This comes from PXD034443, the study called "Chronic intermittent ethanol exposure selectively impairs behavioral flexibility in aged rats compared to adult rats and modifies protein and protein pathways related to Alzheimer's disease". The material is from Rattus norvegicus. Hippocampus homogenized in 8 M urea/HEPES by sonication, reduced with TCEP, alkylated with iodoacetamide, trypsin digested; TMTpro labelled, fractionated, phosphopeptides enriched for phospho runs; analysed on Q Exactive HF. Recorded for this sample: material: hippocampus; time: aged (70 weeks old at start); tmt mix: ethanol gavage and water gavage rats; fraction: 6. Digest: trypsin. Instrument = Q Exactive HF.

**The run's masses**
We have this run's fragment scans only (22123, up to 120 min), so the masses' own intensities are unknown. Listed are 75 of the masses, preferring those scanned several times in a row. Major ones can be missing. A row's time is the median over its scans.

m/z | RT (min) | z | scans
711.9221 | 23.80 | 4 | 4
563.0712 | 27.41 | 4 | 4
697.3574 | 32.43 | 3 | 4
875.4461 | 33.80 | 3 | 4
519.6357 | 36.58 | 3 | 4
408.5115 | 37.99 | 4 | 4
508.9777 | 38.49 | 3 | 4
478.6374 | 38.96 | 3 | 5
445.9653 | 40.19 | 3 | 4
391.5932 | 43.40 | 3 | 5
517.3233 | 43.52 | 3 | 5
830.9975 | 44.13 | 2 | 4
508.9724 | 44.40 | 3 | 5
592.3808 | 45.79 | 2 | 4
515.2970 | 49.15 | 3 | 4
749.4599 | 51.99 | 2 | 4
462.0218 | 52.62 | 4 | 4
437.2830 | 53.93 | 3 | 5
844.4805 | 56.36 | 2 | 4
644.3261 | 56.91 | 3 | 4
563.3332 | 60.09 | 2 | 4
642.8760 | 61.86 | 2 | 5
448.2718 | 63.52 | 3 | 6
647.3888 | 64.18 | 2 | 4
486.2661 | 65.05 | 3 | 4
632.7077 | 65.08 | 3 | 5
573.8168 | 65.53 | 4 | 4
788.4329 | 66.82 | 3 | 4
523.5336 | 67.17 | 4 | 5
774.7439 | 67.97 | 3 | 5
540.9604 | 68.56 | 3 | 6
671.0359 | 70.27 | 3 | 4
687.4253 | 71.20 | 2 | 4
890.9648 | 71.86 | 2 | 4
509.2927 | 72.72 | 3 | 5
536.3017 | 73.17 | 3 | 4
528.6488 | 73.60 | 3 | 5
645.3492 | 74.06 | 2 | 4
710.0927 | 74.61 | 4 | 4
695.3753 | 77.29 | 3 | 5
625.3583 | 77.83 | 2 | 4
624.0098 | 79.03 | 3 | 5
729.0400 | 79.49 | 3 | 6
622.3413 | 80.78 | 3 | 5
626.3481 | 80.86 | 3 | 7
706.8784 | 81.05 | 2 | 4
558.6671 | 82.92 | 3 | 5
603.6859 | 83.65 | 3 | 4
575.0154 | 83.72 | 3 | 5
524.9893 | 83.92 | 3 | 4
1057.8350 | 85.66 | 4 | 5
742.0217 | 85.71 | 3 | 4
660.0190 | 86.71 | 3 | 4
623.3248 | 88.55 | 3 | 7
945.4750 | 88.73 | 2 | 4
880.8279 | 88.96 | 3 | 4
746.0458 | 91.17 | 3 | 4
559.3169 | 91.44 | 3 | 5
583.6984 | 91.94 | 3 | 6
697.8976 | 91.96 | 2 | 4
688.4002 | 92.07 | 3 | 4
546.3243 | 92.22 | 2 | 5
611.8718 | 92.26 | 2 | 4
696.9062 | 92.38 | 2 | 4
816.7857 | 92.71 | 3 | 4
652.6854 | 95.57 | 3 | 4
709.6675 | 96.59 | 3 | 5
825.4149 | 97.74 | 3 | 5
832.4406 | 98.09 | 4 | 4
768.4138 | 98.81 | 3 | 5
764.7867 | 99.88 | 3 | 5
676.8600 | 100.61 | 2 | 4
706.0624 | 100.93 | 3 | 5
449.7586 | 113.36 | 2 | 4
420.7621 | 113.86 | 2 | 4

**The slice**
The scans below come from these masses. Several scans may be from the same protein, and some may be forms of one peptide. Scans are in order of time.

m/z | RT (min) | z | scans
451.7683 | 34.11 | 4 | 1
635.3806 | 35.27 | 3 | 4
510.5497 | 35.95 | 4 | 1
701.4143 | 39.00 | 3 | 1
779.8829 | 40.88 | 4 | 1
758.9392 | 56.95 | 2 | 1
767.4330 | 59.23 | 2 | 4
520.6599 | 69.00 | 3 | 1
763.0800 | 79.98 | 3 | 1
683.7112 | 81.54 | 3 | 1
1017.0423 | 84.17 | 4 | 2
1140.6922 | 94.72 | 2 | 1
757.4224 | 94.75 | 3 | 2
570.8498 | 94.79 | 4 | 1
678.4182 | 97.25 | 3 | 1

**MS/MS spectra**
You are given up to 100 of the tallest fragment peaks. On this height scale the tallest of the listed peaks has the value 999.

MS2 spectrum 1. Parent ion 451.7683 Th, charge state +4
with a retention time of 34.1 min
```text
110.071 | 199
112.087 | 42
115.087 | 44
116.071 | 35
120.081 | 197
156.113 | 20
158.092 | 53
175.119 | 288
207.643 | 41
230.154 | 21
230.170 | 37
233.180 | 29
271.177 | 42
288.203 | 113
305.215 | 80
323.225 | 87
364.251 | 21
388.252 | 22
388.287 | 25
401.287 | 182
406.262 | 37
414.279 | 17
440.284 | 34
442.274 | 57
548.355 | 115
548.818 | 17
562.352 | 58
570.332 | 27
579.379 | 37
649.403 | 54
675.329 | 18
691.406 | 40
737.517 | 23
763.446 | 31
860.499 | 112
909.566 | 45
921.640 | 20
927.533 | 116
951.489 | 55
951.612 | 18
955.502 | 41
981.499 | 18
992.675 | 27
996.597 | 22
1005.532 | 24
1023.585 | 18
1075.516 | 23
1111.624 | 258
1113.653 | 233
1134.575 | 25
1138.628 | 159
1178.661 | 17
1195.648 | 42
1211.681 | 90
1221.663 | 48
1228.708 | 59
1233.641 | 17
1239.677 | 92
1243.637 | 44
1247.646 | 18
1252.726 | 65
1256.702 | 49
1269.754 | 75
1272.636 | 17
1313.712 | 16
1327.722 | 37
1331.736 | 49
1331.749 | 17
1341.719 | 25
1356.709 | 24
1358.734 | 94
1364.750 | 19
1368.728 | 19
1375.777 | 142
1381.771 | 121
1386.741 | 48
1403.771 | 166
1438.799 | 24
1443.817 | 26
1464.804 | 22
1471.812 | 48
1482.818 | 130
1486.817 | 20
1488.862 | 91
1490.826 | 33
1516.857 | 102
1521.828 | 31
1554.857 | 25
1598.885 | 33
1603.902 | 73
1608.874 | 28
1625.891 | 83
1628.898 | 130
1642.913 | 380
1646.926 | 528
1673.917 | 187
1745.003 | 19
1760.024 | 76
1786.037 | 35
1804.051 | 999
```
Candidates:
#1 (+304.21)-TERPRPNTFIIR [almost certain, 99%]
Source protein: RAC-alpha serine/threonine-protein kinase (Akt1, P47196)
Labelled peaks: 175.119 y1+ | 288.203 y2+ | 401.287 y3+ | 548.355 y4+ | 649.403 y5+ | 763.446 y6+ | 860.499 y7+ | 1113.653 y9+ | 1269.754 y10+ | 406.262 b1+ | 691.406 b3+ | 1256.702 b8+ | 1403.771 b9+ | 1516.857 b10+ | 158.092 y1-NH3+ | 271.177 y2-NH3+ | 548.818 y9-NH3++ | 1252.726 y10-NH3+ | 1381.771 y11-NH3+ | 927.533 b5-NH3+ | 1138.628 b7-NH3+ | 1239.677 b8-NH3+ | 1386.741 b9-NH3+ | 1228.708 a8+ | 1375.777 a9+ | 1488.862 a10+ | 1804.051 parent+ | 112.087 immonium R-NH3 | 120.081 immonium F | 305.215 intact tag

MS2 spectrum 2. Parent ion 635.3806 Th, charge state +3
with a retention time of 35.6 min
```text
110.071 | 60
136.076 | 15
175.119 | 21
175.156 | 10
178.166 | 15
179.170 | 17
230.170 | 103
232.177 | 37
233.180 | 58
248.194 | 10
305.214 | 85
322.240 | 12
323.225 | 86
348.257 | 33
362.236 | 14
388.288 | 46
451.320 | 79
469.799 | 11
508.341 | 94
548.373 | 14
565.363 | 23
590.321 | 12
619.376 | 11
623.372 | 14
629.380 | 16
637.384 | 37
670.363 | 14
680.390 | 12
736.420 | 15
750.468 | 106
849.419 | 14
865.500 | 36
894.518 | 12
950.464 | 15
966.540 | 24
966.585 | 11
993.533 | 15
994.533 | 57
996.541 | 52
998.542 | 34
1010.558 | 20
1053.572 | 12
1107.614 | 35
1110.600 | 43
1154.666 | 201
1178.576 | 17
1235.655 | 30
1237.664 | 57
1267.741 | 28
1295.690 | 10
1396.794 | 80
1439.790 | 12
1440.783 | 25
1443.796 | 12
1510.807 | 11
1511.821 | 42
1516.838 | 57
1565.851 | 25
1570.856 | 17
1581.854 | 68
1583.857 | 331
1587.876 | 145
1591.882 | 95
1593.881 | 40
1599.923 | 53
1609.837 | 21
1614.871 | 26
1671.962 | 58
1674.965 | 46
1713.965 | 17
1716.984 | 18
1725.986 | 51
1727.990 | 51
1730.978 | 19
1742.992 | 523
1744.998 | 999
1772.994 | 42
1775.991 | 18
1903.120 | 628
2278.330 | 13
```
Candidates:
#1 (+304.21)-GK(+304.21)GSTN(+0.98)LEGK(+304.21) [highly likely, 90%]
Source protein: Auxilin (Dnajc6, A0A8I6AMT9)
Labelled peaks: 451.320 y1+ | 508.341 y2+ | 637.384 y3+ | 750.468 y4+ | 865.500 y5+ | 966.540 y6+ | 1053.572 y7+ | 1110.600 y8+ | 362.236 b1+ | 469.799 b4++ | 1154.666 b6+ | 1267.741 b7+ | 1396.794 b8+ | 619.376 y3-H2O+ | 629.380 parent-H2O+++ | 305.214 intact tag

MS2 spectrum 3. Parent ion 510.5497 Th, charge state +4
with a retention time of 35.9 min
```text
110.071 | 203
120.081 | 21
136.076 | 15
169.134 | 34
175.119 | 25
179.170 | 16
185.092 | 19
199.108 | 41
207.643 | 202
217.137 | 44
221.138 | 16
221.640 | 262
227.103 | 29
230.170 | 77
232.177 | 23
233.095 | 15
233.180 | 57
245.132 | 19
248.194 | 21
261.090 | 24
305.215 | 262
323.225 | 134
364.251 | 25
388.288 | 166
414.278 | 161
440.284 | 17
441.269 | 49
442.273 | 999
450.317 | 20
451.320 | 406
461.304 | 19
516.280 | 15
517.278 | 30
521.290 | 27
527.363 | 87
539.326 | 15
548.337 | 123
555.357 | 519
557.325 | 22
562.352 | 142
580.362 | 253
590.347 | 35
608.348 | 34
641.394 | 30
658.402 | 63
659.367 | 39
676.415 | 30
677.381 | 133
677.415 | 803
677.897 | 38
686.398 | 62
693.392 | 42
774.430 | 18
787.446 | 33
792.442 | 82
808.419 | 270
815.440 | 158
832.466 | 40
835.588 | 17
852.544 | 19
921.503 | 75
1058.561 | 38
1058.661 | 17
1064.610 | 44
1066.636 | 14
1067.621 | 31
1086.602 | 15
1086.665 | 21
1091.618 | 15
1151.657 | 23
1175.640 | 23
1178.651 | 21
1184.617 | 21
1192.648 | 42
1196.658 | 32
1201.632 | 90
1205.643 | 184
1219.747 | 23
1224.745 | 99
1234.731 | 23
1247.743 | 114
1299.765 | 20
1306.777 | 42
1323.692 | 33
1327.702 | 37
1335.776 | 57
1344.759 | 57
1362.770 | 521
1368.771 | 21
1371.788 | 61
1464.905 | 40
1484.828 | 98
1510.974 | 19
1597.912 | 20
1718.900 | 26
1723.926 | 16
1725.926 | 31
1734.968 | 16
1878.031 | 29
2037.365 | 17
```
Candidates:
#1 (+304.21)-HLMEK(+304.21)DPEK(+304.21) [almost certain, 99%]
Source protein: Calcium/calmodulin-dependent protein kinase type 1 (Camk1, Q63450)
Labelled peaks: 451.320 y1+ | 580.362 y2+ | 677.415 y3+ | 792.442 y4+ | 1224.745 y5+ | 1484.828 y7+ | 1597.912 y8+ | 442.273 b1+ | 221.640 b1++ | 555.357 b2+ | 686.398 b3+ | 815.440 b4+ | 1247.743 b5+ | 1362.770 b6+ | 562.352 y2-H2O+ | 774.430 y4-H2O+ | 1335.776 y6-H2O+ | 1344.759 b6-H2O+ | 414.278 a1+ | 527.363 a2+ | 658.402 a3+ | 787.446 a4+ | 1219.747 a5+ | 199.108 int(PE-CO) | 217.137 int(LM-CO) | 227.103 int(PE) | 233.095 int(ME-CO) | 245.132 int(LM) | 261.090 int(ME) | 548.337 int(K(+304.21)D) | 659.367 int(EK(+304.21)D-H2O) | 677.381 int(EK(+304.21)D) | 693.392 int(MEK(+304.21)) | 808.419 int(MEK(+304.21)D) | 110.071 immonium H | 305.215 intact tag

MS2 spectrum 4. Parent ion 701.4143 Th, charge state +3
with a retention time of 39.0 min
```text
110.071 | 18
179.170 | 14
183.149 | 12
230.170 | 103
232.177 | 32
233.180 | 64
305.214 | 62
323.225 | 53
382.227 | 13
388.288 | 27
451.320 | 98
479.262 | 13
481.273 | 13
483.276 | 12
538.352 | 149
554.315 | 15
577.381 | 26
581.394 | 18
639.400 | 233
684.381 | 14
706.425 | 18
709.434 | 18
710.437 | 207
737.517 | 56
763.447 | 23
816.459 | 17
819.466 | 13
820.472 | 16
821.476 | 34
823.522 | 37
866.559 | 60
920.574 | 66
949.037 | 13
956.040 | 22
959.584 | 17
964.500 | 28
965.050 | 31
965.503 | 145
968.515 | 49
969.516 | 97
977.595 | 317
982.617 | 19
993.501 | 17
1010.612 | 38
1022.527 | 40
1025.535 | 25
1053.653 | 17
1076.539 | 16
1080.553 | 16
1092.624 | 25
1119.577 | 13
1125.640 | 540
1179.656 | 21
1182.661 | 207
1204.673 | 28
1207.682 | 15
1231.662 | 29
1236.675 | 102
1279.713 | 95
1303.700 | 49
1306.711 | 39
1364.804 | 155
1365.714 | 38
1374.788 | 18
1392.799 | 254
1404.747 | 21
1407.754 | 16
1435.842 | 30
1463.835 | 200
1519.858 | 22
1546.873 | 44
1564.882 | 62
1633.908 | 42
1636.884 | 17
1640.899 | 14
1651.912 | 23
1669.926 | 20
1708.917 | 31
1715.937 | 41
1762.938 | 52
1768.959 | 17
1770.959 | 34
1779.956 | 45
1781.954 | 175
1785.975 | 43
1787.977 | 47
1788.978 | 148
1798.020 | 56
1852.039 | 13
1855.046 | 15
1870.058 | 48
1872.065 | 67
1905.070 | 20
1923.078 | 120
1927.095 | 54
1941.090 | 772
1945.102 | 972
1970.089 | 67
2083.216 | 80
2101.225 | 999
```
Candidates:
#1 (+304.21)-K(+304.21)EGSDGPLATSK(+304.21) [almost certain, 99%]
Source protein: Signal recognition particle receptor subunit alpha (Srpra, Q3KRC3)
Labelled peaks: 451.320 y1+ | 538.352 y2+ | 639.400 y3+ | 710.437 y4+ | 823.522 y5+ | 920.574 y6+ | 977.595 y7+ | 1092.624 y8+ | 1179.656 y9+ | 1236.675 y10+ | 1365.714 y11+ | 737.517 b1+ | 866.559 b2+ | 1010.612 b4+ | 1125.640 b5+ | 1182.661 b6+ | 1279.713 b7+ | 1392.799 b8+ | 1463.835 b9+ | 1564.882 b10+ | 1651.912 b11+ | 959.584 y7-H2O+ | 554.315 b5-H2O++ | 1374.788 b8-H2O+ | 1546.873 b10-H2O+ | 1633.908 b11-H2O+ | 982.617 a4+ | 1364.804 a8+ | 1435.842 a9+ | 305.214 intact tag

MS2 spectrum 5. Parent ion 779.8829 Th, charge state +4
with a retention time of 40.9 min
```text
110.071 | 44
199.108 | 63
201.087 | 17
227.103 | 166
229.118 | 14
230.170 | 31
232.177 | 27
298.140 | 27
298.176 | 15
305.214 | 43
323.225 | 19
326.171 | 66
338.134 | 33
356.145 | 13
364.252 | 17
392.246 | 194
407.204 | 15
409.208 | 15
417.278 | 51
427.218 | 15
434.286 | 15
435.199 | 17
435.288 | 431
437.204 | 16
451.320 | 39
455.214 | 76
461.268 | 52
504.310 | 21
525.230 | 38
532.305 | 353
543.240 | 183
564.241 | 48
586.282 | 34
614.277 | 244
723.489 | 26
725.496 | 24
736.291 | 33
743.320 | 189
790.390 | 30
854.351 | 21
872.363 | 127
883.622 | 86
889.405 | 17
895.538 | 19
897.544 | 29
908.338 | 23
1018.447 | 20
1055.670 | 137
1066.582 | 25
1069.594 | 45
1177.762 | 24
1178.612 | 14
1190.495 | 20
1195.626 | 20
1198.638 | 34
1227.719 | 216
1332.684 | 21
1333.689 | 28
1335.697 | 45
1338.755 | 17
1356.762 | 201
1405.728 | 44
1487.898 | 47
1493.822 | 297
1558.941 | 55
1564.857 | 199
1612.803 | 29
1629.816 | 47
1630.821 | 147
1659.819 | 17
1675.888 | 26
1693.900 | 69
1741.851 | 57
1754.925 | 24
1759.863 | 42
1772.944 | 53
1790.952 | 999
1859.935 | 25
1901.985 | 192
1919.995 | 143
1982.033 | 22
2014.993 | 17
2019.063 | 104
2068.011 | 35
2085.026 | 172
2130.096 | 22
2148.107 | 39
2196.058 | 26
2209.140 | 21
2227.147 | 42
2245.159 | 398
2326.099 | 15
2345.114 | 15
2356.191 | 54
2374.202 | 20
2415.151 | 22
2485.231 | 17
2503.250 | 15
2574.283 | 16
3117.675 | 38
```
Candidates:
#1 (+304.21)-SC(+47.98)AEEPEVEPEAHEGDGDK(+304.21)K(+304.21) [highly likely, 90%]
Source protein: Hepatoma-derived growth factor (Hdgf, Q8VHK7)
Labelled peaks: 451.320 y1+ | 883.622 y2+ | 1055.670 y4+ | 1227.719 y6+ | 1356.762 y7+ | 1493.822 y8+ | 1564.857 y9+ | 1693.900 y10+ | 1790.952 y11+ | 1919.995 y12+ | 2019.063 y13+ | 2148.107 y14+ | 2245.159 y15+ | 2374.202 y16+ | 2503.250 y17+ | 2574.283 y18+ | 392.246 b1+ | 543.240 b2+ | 614.277 b3+ | 743.320 b4+ | 872.363 b5+ | 889.405 b19+++ | 1338.755 y7-H2O+ | 1675.888 y10-H2O+ | 1772.944 y11-H2O+ | 1901.985 y12-H2O+ | 2130.096 y14-H2O+ | 2227.147 y15-H2O+ | 2356.191 y16-H2O+ | 2485.231 y17-H2O+ | 525.230 b2-H2O+ | 854.351 b5-H2O+ | 364.252 a1+ | 586.282 a3+ | 199.108 int(EP-CO) | 201.087 int(AE) | 227.103 int(EP) | 229.118 int(EV) | 298.140 int(PEA) | 326.171 int(PEV) | 338.134 int(EEP-H2O) | 356.145 int(EEP) | 435.199 int(PEAH) | 455.214 int(EPEV) | 564.241 int(PEAHE) | 110.071 immonium H | 305.214 intact tag

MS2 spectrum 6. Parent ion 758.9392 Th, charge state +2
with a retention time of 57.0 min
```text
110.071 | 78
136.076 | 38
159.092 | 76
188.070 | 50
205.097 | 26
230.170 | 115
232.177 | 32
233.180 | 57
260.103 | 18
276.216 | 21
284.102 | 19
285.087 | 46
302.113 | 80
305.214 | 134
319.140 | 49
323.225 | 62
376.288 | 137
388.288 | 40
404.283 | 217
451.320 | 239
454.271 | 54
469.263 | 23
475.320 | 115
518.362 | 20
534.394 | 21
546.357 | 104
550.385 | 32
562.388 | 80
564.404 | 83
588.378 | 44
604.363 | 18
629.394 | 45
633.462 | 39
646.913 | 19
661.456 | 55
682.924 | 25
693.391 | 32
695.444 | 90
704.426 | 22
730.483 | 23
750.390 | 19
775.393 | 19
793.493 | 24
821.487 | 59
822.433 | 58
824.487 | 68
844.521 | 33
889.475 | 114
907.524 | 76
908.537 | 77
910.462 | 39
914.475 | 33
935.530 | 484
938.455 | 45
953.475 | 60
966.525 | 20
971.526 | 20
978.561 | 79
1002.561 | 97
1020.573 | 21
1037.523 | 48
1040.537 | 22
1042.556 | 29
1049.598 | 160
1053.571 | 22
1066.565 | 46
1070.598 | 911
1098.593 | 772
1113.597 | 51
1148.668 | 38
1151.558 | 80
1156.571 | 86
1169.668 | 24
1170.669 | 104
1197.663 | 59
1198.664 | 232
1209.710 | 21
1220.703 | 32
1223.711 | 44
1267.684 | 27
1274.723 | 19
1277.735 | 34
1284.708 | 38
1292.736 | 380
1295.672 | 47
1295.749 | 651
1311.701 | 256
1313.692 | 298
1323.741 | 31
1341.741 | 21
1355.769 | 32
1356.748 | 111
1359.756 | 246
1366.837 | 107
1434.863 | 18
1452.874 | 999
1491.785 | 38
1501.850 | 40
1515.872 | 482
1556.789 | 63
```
Candidates:
#1 (+304.21)-VAAM(+15.99)EMLK(+304.21) [highly likely, 90%]
Source protein: Unconventional myosin-Id (Myo1d, Q63357)
Labelled peaks: 451.320 y1+ | 564.404 y2+ | 695.444 y3+ | 824.487 y4+ | 971.526 y5+ | 1042.556 y6+ | 1113.597 y7+ | 404.283 b1+ | 475.320 b2+ | 546.357 b3+ | 693.391 b4+ | 822.433 b5+ | 953.475 b6+ | 1066.565 b7+ | 907.524 y5-CH4SO+ | 978.561 y6-CH4SO+ | 1049.598 y7-CH4SO+ | 629.394 b4-CH4SO+ | 889.475 b6-CH4SO+ | 1002.561 b7-CH4SO+ | 376.288 a1+ | 518.362 a3+ | 305.214 intact tag

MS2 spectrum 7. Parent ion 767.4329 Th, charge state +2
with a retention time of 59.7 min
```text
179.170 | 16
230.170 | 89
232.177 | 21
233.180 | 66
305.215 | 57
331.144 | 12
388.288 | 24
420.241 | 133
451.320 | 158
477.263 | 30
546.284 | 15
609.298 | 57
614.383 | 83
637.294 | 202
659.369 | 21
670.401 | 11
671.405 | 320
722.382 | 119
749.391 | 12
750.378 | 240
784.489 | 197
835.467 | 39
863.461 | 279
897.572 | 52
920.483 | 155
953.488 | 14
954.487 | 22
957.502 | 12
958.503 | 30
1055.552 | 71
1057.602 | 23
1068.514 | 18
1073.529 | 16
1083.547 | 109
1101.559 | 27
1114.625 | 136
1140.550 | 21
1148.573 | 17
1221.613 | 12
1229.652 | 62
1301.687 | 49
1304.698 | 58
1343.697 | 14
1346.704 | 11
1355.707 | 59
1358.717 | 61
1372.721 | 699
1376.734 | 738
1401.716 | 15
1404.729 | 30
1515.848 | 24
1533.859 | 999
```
Candidates:
#1 (+304.21)-DGC(+57.02)ILGYK(+304.21) [almost certain, 99%]
Source protein: Sortilin (Sort1, O54861)
Labelled peaks: 451.320 y1+ | 614.383 y2+ | 671.405 y3+ | 784.489 y4+ | 897.572 y5+ | 1057.602 y6+ | 1114.625 y7+ | 420.241 b1+ | 477.263 b2+ | 637.294 b3+ | 750.378 b4+ | 863.461 b5+ | 920.483 b6+ | 1083.547 b7+ | 609.298 a3+ | 722.382 a4+ | 835.467 a5+ | 1055.552 a7+ | 1533.859 parent+ | 331.144 int(GC(+57.02)I) | 305.215 intact tag

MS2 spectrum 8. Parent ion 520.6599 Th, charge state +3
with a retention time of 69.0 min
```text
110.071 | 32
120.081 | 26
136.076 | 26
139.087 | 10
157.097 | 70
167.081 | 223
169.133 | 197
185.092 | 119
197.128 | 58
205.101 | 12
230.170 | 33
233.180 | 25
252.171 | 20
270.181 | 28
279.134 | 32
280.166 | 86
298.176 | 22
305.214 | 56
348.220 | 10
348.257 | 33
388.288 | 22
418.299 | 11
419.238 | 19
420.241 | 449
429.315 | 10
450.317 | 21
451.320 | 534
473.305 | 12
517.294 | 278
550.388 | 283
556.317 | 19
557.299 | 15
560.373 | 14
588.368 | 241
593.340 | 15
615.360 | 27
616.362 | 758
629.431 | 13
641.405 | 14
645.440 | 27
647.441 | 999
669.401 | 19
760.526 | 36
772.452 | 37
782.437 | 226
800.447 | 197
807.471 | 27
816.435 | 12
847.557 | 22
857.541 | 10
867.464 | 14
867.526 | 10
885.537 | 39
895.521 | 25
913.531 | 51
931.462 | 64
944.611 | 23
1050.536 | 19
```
Candidates:
#1 (+304.21)-DPVPSLPVK(+304.21) [almost certain, 99%]
Source protein: NADH dehydrogenase [ubiquinone] 1 alpha subcomplex assembly factor 4 (Ndufaf4, Q9NQR8)
Labelled peaks: 451.320 y1+ | 550.388 y2+ | 647.441 y3+ | 760.526 y4+ | 847.557 y5+ | 944.611 y6+ | 420.241 b1+ | 517.294 b2+ | 616.362 b3+ | 800.447 b5+ | 913.531 b6+ | 629.431 y3-H2O+ | 782.437 b5-H2O+ | 895.521 b6-H2O+ | 588.368 a3+ | 772.452 a5+ | 885.537 a6+ | 157.097 int(PS-CO) | 167.081 int(PS-H2O) | 169.133 int(PV-CO) | 185.092 int(PS) | 197.128 int(PV) | 280.166 int(PSL-H2O) | 298.176 int(PSL) | 305.214 intact tag

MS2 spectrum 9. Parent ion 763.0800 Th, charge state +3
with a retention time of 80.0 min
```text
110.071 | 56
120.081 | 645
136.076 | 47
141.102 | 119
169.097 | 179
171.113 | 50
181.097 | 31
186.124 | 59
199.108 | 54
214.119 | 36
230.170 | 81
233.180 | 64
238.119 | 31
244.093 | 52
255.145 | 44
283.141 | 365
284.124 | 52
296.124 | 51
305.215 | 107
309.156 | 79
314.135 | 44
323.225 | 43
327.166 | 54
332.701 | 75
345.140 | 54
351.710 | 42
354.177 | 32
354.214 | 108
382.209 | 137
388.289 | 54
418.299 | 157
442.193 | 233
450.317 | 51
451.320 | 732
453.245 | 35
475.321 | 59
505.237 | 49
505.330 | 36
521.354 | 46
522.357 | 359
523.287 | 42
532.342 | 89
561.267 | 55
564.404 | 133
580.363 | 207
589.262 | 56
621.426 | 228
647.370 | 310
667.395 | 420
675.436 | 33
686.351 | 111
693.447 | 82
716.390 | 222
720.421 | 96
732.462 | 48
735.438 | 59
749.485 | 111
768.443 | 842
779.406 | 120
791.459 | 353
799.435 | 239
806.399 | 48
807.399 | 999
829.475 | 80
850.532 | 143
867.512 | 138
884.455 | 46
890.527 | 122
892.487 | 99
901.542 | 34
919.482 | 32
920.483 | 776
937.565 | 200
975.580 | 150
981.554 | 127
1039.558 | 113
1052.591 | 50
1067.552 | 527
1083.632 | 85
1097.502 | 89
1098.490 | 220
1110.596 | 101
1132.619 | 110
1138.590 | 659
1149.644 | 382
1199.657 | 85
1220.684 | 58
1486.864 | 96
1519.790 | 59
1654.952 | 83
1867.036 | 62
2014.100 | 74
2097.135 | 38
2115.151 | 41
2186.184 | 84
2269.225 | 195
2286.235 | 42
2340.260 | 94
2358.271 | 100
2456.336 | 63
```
Candidates:
#1 (+304.21)-LGGN(+0.98)C(+57.02)IFAPANVTSEK(+304.21) [almost certain, 99%]
Source protein: 3-hydroxyacyl-CoA dehydrogenase type-2 (Hsd17b10, O70351)
Labelled peaks: 451.320 y1+ | 580.363 y2+ | 667.395 y3+ | 768.443 y4+ | 867.512 y5+ | 981.554 y6+ | 1052.591 y7+ | 1149.644 y8+ | 1220.684 y9+ | 418.299 b1+ | 475.321 b2+ | 532.342 b3+ | 647.370 b4+ | 807.399 b5+ | 920.483 b6+ | 1067.552 b7+ | 1138.590 b8+ | 1519.790 b12+ | 1132.619 y8-NH3+ | 779.406 a5+ | 892.487 a6+ | 1039.558 a7+ | 1110.596 a8+ | 141.102 int(AP-CO) | 169.097 int(AP) | 186.124 int(NV-CO) | 214.119 int(NV) | 283.141 int(PAN) | 354.177 int(APAN) | 382.209 int(PANV) | 120.081 immonium F | 305.215 intact tag

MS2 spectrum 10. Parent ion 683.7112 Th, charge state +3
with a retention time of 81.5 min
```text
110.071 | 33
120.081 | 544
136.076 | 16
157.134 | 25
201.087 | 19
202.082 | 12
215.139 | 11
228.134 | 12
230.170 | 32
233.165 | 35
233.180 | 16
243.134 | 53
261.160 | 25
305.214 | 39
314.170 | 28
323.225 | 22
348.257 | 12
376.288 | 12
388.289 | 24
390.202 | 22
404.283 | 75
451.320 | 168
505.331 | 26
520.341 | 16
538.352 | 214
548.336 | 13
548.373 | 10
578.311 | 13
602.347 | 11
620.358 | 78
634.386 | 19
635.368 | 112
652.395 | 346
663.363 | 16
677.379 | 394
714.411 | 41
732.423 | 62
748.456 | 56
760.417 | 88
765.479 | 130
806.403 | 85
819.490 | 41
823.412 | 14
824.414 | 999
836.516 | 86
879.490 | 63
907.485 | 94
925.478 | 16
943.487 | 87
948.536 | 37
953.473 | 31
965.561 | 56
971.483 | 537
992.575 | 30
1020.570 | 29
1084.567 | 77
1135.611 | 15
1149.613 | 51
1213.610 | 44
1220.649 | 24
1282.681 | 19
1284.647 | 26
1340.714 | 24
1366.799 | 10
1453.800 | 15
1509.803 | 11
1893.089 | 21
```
Candidates:
#1 (+304.21)-VTDGM(+15.99)FLEALNSK(+304.21) [almost certain, 99%]
Source protein: Unconventional myosin-Id (Myo1d, Q63357)
Labelled peaks: 451.320 y1+ | 538.352 y2+ | 652.395 y3+ | 765.479 y4+ | 836.516 y5+ | 965.561 y6+ | 404.283 b1+ | 505.331 b2+ | 620.358 b3+ | 677.379 b4+ | 824.414 b5+ | 971.483 b6+ | 1084.567 b7+ | 1213.610 b8+ | 1284.647 b9+ | 520.341 y2-H2O+ | 634.386 y3-H2O+ | 635.368 y3-NH3+ | 748.456 y4-NH3+ | 819.490 y5-NH3+ | 948.536 y6-NH3+ | 602.347 b3-H2O+ | 760.417 b5-CH4SO+ | 806.403 b5-H2O+ | 907.485 b6-CH4SO+ | 953.473 b6-H2O+ | 1020.570 b7-CH4SO+ | 1149.613 b8-CH4SO+ | 1220.649 b9-CH4SO+ | 376.288 a1+ | 943.487 a6+ | 201.087 int(EA) | 202.082 int(NS) | 215.139 int(LE-CO) | 228.134 int(LN) | 233.165 int(FL-CO) | 243.134 int(LE) | 261.160 int(FL) | 314.170 int(LEA) | 390.202 int(FLE) | 120.081 immonium F | 305.214 intact tag

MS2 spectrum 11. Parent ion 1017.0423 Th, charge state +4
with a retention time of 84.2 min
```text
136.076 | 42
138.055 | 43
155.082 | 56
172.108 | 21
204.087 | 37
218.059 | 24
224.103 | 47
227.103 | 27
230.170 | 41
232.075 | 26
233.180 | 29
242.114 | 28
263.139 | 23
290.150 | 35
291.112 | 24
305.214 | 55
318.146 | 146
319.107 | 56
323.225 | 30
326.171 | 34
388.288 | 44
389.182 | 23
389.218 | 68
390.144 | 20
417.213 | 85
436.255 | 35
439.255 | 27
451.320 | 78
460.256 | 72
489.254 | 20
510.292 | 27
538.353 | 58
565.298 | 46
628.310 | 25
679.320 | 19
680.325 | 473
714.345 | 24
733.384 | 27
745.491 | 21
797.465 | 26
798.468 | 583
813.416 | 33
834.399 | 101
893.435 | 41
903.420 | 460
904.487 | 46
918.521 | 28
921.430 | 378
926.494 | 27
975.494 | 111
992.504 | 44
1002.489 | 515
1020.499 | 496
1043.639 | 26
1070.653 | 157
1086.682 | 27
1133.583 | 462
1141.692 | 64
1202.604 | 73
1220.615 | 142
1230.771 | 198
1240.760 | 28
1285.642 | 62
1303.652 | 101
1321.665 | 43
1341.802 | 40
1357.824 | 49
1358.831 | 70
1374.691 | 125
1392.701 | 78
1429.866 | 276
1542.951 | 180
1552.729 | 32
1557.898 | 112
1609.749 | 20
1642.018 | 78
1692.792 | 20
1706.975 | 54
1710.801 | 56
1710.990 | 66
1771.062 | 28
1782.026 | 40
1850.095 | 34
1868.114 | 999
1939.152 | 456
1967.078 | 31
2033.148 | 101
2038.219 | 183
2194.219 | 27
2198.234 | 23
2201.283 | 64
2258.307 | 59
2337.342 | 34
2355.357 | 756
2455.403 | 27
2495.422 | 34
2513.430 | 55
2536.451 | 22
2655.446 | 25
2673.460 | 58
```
Candidates:
#1 (+304.21)-MEDPGSVLSTAC(+57.02)GTPGYVAPEVLAQK(+304.21)PYSK(+304.21) [almost certain, 99%]
Source protein: Calcium/calmodulin-dependent protein kinase type 1 (Camk1, Q63450)
Labelled peaks: 451.320 y1+ | 538.353 y2+ | 798.468 y4+ | 1230.771 y5+ | 1358.831 y6+ | 1429.866 y7+ | 1542.951 y8+ | 1642.018 y9+ | 1771.062 y10+ | 1868.114 y11+ | 1939.152 y12+ | 2038.219 y13+ | 2201.283 y14+ | 2258.307 y15+ | 2355.357 y16+ | 2513.430 y18+ | 2673.460 y19+ | 436.255 b1+ | 565.298 b2+ | 680.325 b3+ | 834.399 b5+ | 921.430 b6+ | 1020.499 b7+ | 1133.583 b8+ | 1220.615 b9+ | 1321.665 b10+ | 1392.701 b11+ | 1552.729 b12+ | 1609.749 b13+ | 1710.801 b14+ | 1341.802 y6-NH3+ | 1850.095 y11-H2O+ | 2337.342 y16-H2O+ | 2495.422 y18-H2O+ | 2655.446 y19-H2O+ | 903.420 b6-H2O+ | 1002.489 b7-H2O+ | 1202.604 b9-H2O+ | 1303.652 b10-H2O+ | 1374.691 b11-H2O+ | 1692.792 b14-H2O+ | 893.435 a6+ | 992.504 a7+ | 155.082 int(PG) | 218.059 int(C(+57.02)G) | 224.103 int(PGS-H2O) | 227.103 int(PE) | 232.075 int(AC(+57.02)) | 242.114 int(PGS) | 263.139 int(YV) | 318.146 int(PGY) | 319.107 int(C(+57.02)GT) | 326.171 int(PEV) | 390.144 int(TAC(+57.02)G) | 417.213 int(PGYV) | 439.255 int(PEVL) | 510.292 int(PEVLA) | 745.491 int(LAQK(+304.21)) | 136.076 immonium Y | 305.214 intact tag

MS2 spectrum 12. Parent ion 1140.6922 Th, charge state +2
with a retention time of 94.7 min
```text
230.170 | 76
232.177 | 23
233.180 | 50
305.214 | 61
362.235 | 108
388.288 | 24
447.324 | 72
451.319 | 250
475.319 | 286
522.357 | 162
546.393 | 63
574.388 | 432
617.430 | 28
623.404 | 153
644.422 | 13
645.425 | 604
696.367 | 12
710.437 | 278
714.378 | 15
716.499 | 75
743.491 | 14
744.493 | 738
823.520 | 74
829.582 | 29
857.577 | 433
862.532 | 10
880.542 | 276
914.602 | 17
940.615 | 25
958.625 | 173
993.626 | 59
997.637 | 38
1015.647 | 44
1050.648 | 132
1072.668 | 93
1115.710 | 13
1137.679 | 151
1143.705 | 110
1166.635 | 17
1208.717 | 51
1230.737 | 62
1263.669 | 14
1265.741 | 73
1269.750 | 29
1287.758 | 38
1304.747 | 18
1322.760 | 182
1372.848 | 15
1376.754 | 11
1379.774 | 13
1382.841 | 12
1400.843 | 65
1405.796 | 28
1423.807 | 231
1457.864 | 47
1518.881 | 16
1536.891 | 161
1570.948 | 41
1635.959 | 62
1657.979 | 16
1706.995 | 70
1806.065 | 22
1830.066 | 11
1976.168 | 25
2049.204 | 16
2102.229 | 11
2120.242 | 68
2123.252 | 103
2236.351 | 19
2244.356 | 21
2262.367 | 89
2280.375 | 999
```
Candidates:
#1 (+304.21)-GLVAVITGGASGLGLSTAK(+304.21) [almost certain, 99%]
Source protein: 3-hydroxyacyl-CoA dehydrogenase type-2 (Hsd17b10, O70351)
Labelled peaks: 451.319 y1+ | 522.357 y2+ | 623.404 y3+ | 710.437 y4+ | 823.520 y5+ | 880.542 y6+ | 993.626 y7+ | 1050.648 y8+ | 1137.679 y9+ | 1208.717 y10+ | 1265.741 y11+ | 1322.760 y12+ | 1423.807 y13+ | 1536.891 y14+ | 1635.959 y15+ | 1706.995 y16+ | 1806.065 y17+ | 362.235 b1+ | 475.319 b2+ | 574.388 b3+ | 645.425 b4+ | 744.493 b5+ | 857.577 b6+ | 958.625 b7+ | 1015.647 b8+ | 1072.668 b9+ | 1143.705 b10+ | 1230.737 b11+ | 1287.758 b12+ | 1400.843 b13+ | 1457.864 b14+ | 1570.948 b15+ | 1657.979 b16+ | 1830.066 b18+ | 862.532 y6-H2O+ | 1304.747 y12-H2O+ | 1405.796 y13-H2O+ | 1518.881 y14-H2O+ | 940.615 b7-H2O+ | 997.637 b8-H2O+ | 1269.750 b12-H2O+ | 1382.841 b13-H2O+ | 447.324 a2+ | 546.393 a3+ | 617.430 a4+ | 716.499 a5+ | 829.582 a6+ | 1115.710 a10+ | 1372.848 a13+ | 2280.375 parent+ | 305.214 intact tag

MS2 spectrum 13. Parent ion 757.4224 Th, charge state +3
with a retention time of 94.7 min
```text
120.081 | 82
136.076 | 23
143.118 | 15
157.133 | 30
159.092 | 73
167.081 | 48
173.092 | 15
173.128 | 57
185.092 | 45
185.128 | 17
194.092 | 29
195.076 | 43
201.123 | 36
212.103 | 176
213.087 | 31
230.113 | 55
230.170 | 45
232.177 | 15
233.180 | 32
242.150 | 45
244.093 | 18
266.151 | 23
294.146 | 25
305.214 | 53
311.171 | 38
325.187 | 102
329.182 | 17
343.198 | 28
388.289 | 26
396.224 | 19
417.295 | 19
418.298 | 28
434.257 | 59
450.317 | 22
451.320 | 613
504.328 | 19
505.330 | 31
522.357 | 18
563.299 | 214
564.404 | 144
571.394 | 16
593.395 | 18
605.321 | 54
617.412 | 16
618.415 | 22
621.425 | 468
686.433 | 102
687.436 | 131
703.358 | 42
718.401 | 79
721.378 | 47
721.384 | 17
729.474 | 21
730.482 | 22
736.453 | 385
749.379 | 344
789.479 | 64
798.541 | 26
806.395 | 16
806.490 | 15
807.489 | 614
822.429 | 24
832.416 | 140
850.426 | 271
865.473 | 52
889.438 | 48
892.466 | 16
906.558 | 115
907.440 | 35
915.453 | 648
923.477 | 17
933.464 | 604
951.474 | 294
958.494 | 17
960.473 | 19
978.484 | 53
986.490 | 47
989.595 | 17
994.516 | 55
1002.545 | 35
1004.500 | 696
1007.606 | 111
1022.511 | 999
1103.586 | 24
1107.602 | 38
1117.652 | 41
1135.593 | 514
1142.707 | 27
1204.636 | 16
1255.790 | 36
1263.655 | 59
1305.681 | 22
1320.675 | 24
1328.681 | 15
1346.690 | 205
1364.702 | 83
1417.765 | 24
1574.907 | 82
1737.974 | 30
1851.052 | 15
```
Candidates:
#1 (+304.21)-EEWTTAIQTVADGLK(+304.21) [almost certain, 99%]
Source protein: RAC-alpha serine/threonine-protein kinase (Akt1, P47196)
Labelled peaks: 451.320 y1+ | 564.404 y2+ | 621.425 y3+ | 736.453 y4+ | 807.489 y5+ | 906.558 y6+ | 1007.606 y7+ | 434.257 b1+ | 563.299 b2+ | 749.379 b3+ | 850.426 b4+ | 951.474 b5+ | 1022.511 b6+ | 1135.593 b7+ | 1263.655 b8+ | 1364.702 b9+ | 789.479 y5-H2O+ | 989.595 y7-H2O+ | 1117.652 y8-H2O+ | 832.416 b4-H2O+ | 933.464 b5-H2O+ | 1004.500 b6-H2O+ | 1346.690 b9-H2O+ | 721.384 a3+ | 822.429 a4+ | 923.477 a5+ | 994.516 a6+ | 1107.602 a7+ | 157.133 int(AI-CO) | 173.092 int(TA) | 173.128 int(TV-CO) | 185.128 int(AI) | 201.123 int(TV) | 212.103 int(QT-H2O) | 230.113 int(QT) | 242.150 int(IQ) | 244.093 int(ADG) | 311.171 int(QTV-H2O) | 325.187 int(IQT-H2O) | 329.182 int(QTV) | 343.198 int(IQT) | 159.092 immonium W | 305.214 intact tag

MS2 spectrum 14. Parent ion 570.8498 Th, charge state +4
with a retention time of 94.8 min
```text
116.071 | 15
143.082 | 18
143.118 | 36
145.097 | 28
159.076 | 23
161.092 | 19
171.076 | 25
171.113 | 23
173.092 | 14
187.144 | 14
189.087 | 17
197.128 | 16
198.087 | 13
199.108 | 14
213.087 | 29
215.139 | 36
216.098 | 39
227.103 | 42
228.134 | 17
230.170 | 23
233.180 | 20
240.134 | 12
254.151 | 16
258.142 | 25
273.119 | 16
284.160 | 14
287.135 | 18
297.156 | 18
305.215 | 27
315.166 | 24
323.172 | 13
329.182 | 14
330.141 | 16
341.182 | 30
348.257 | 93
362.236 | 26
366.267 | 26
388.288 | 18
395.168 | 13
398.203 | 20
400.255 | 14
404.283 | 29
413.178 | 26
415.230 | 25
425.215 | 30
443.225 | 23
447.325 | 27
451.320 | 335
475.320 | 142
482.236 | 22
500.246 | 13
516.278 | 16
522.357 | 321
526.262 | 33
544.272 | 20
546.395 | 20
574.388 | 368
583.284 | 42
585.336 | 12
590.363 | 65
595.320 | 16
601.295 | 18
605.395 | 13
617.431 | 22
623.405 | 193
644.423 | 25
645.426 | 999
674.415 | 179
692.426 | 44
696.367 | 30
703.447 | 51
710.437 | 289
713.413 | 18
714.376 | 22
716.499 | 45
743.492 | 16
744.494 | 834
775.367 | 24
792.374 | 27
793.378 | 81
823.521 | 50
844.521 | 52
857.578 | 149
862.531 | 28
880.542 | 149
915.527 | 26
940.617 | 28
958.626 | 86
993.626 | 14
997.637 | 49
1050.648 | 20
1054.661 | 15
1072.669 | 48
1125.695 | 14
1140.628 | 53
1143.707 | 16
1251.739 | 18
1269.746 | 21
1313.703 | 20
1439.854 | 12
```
The same neutral mass as scan 12, in a different charge state and at about the same time. Recurring here: that scan's y1+, y2+, y3+, y4+, y5+, y6+, y7+ and y8+.
Candidates:
#1 (+304.21)-GLVAVITGGASGLGLSTAK(+304.21) [almost certain, 99%]
Source protein: 3-hydroxyacyl-CoA dehydrogenase type-2 (Hsd17b10, O70351)
Labelled peaks: 451.320 y1+ | 522.357 y2+ | 623.405 y3+ | 710.437 y4+ | 823.521 y5+ | 880.542 y6+ | 993.626 y7+ | 1050.648 y8+ | 362.236 b1+ | 475.320 b2+ | 574.388 b3+ | 645.426 b4+ | 744.494 b5+ | 857.578 b6+ | 958.626 b7+ | 1072.669 b9+ | 1143.707 b10+ | 605.395 y3-H2O+ | 692.426 y4-H2O+ | 862.531 y6-H2O+ | 940.617 b7-H2O+ | 997.637 b8-H2O+ | 1054.661 b9-H2O+ | 1125.695 b10-H2O+ | 1269.746 b12-H2O+ | 1439.854 b14-H2O+ | 447.325 a2+ | 546.395 a3+ | 617.431 a4+ | 716.499 a5+ | 143.118 int(VA-CO) | 145.097 int(TA-CO) | 159.076 int(TG) | 161.092 int(ST-CO) | 171.076 int(ST-H2O) | 171.113 int(VA) | 173.092 int(TA) | 187.144 int(IT-CO) | 189.087 int(ST) | 197.128 int(IT-H2O) | 198.087 int(TGG-H2O) | 215.139 int(IT) | 216.098 int(TGG) | 228.134 int(GLG) | 273.119 int(GGAS) | 287.135 int(TGGA) | 315.166 int(SGLG) | 329.182 int(ITGG) | 305.215 intact tag

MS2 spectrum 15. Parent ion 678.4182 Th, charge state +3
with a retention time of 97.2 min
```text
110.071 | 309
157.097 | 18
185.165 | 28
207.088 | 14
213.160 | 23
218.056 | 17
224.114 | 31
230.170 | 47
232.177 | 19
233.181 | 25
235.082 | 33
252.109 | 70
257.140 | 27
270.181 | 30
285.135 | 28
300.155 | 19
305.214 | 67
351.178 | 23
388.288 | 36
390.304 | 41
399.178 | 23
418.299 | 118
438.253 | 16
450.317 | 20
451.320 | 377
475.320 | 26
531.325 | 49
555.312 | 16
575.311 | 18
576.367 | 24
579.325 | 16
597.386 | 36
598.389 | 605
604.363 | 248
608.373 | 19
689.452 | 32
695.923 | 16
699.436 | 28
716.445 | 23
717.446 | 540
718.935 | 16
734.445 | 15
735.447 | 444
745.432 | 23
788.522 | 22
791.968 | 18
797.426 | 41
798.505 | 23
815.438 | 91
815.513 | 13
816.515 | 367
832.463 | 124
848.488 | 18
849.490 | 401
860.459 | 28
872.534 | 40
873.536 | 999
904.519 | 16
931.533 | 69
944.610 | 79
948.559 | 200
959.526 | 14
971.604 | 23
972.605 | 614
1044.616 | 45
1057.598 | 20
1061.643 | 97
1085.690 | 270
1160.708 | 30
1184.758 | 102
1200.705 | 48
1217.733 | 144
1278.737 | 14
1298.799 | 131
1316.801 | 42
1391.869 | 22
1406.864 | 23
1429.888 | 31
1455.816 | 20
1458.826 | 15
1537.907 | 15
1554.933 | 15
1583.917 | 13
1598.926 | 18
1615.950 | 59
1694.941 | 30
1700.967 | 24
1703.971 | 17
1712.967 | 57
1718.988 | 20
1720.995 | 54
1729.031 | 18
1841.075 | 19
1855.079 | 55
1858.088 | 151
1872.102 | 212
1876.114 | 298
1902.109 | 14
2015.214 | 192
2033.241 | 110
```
Candidates:
#1 (+304.21)-IGELVGVLVNHFK(+304.21) [almost certain, 99%]
Source protein: Unconventional myosin-Id (Myo1d, Q63357)
Labelled peaks: 451.320 y1+ | 598.389 y2+ | 735.447 y3+ | 849.490 y4+ | 948.559 y5+ | 1061.643 y6+ | 531.325 y6++ | 1160.708 y7+ | 1217.733 y8+ | 1316.801 y9+ | 1429.888 y10+ | 1615.950 y12+ | 418.299 b1+ | 475.320 b2+ | 604.363 b3+ | 717.446 b4+ | 816.515 b5+ | 873.536 b6+ | 972.605 b7+ | 1085.690 b8+ | 1184.758 b9+ | 1298.799 b10+ | 791.968 b12++ | 832.463 y4-NH3+ | 931.533 y5-NH3+ | 1044.616 y6-NH3+ | 1200.705 y8-NH3+ | 1598.926 y12-NH3+ | 699.436 b4-H2O+ | 798.505 b5-H2O+ | 390.304 a1+ | 576.367 a3+ | 689.452 a4+ | 788.522 a5+ | 944.610 a7+ | 2033.241 parent+ | 157.097 int(VG) | 185.165 int(LV-CO) | 213.160 int(LV) | 224.114 int(NH-CO) | 252.109 int(NH) | 257.140 int(HF-CO) | 270.181 int(LVG) | 285.135 int(HF) | 300.155 int(GEL) | 351.178 int(VNH) | 399.178 int(NHF) | 110.071 immonium H | 305.214 intact tag

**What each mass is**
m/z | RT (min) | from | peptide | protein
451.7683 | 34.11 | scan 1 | (+304.21)-TERPRPNTFIIR | Akt1
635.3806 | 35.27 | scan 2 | (+304.21)-GK(+304.21)GSTN(+0.98)LEGK(+304.21) | Dnajc6
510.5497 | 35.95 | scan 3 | (+304.21)-HLMEK(+304.21)DPEK(+304.21) | Camk1
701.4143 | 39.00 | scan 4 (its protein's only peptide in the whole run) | (+304.21)-K(+304.21)EGSDGPLATSK(+304.21) | Srpra (rests on one peptide)
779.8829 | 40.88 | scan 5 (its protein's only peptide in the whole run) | (+304.21)-SC(+47.98)AEEPEVEPEAHEGDGDK(+304.21)K(+304.21) | Hdgf (rests on one peptide)
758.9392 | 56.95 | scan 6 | (+304.21)-VAAM(+15.99)EMLK(+304.21) | Myo1d
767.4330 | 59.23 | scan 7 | (+304.21)-DGC(+57.02)ILGYK(+304.21) | Sort1
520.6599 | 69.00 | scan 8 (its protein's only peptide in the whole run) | (+304.21)-DPVPSLPVK(+304.21) | Ndufaf4 (rests on one peptide)
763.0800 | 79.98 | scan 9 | (+304.21)-LGGN(+0.98)C(+57.02)IFAPANVTSEK(+304.21) | Hsd17b10
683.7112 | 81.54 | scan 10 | (+304.21)-VTDGM(+15.99)FLEALNSK(+304.21) | Myo1d
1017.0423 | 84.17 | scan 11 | (+304.21)-MEDPGSVLSTAC(+57.02)GTPGYVAPEVLAQK(+304.21)PYSK(+304.21) | Camk1
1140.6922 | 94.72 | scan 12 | (+304.21)-GLVAVITGGASGLGLSTAK(+304.21) | Hsd17b10
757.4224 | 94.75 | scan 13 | (+304.21)-EEWTTAIQTVADGLK(+304.21) | Akt1
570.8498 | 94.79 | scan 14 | (+304.21)-GLVAVITGGASGLGLSTAK(+304.21) | Hsd17b10
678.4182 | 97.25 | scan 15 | (+304.21)-IGELVGVLVNHFK(+304.21) | Myo1d

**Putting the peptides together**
- Scans 1 and 13: 2 peptides of RAC-alpha serine/threonine-protein kinase (Akt1, P47196). These scans cover residues 65-76 and 97-111 of its 480 residues.
- Scans 3 and 11: 2 peptides of Calcium/calmodulin-dependent protein kinase type 1 (Camk1, Q63450). These scans cover residues 168-197 and 255-263 of its 374 residues.
- Scans 6, 10 and 15: 3 peptides of Unconventional myosin-Id (Myo1d, Q63357). These scans cover residues 466-478, 804-811 and 942-954 of its 1006 residues.
- Scans 9, 12 and 14: 2 peptides of 3-hydroxyacyl-CoA dehydrogenase type-2 (Hsd17b10, O70351). These scans cover residues 10-28 and 54-69 of its 261 residues.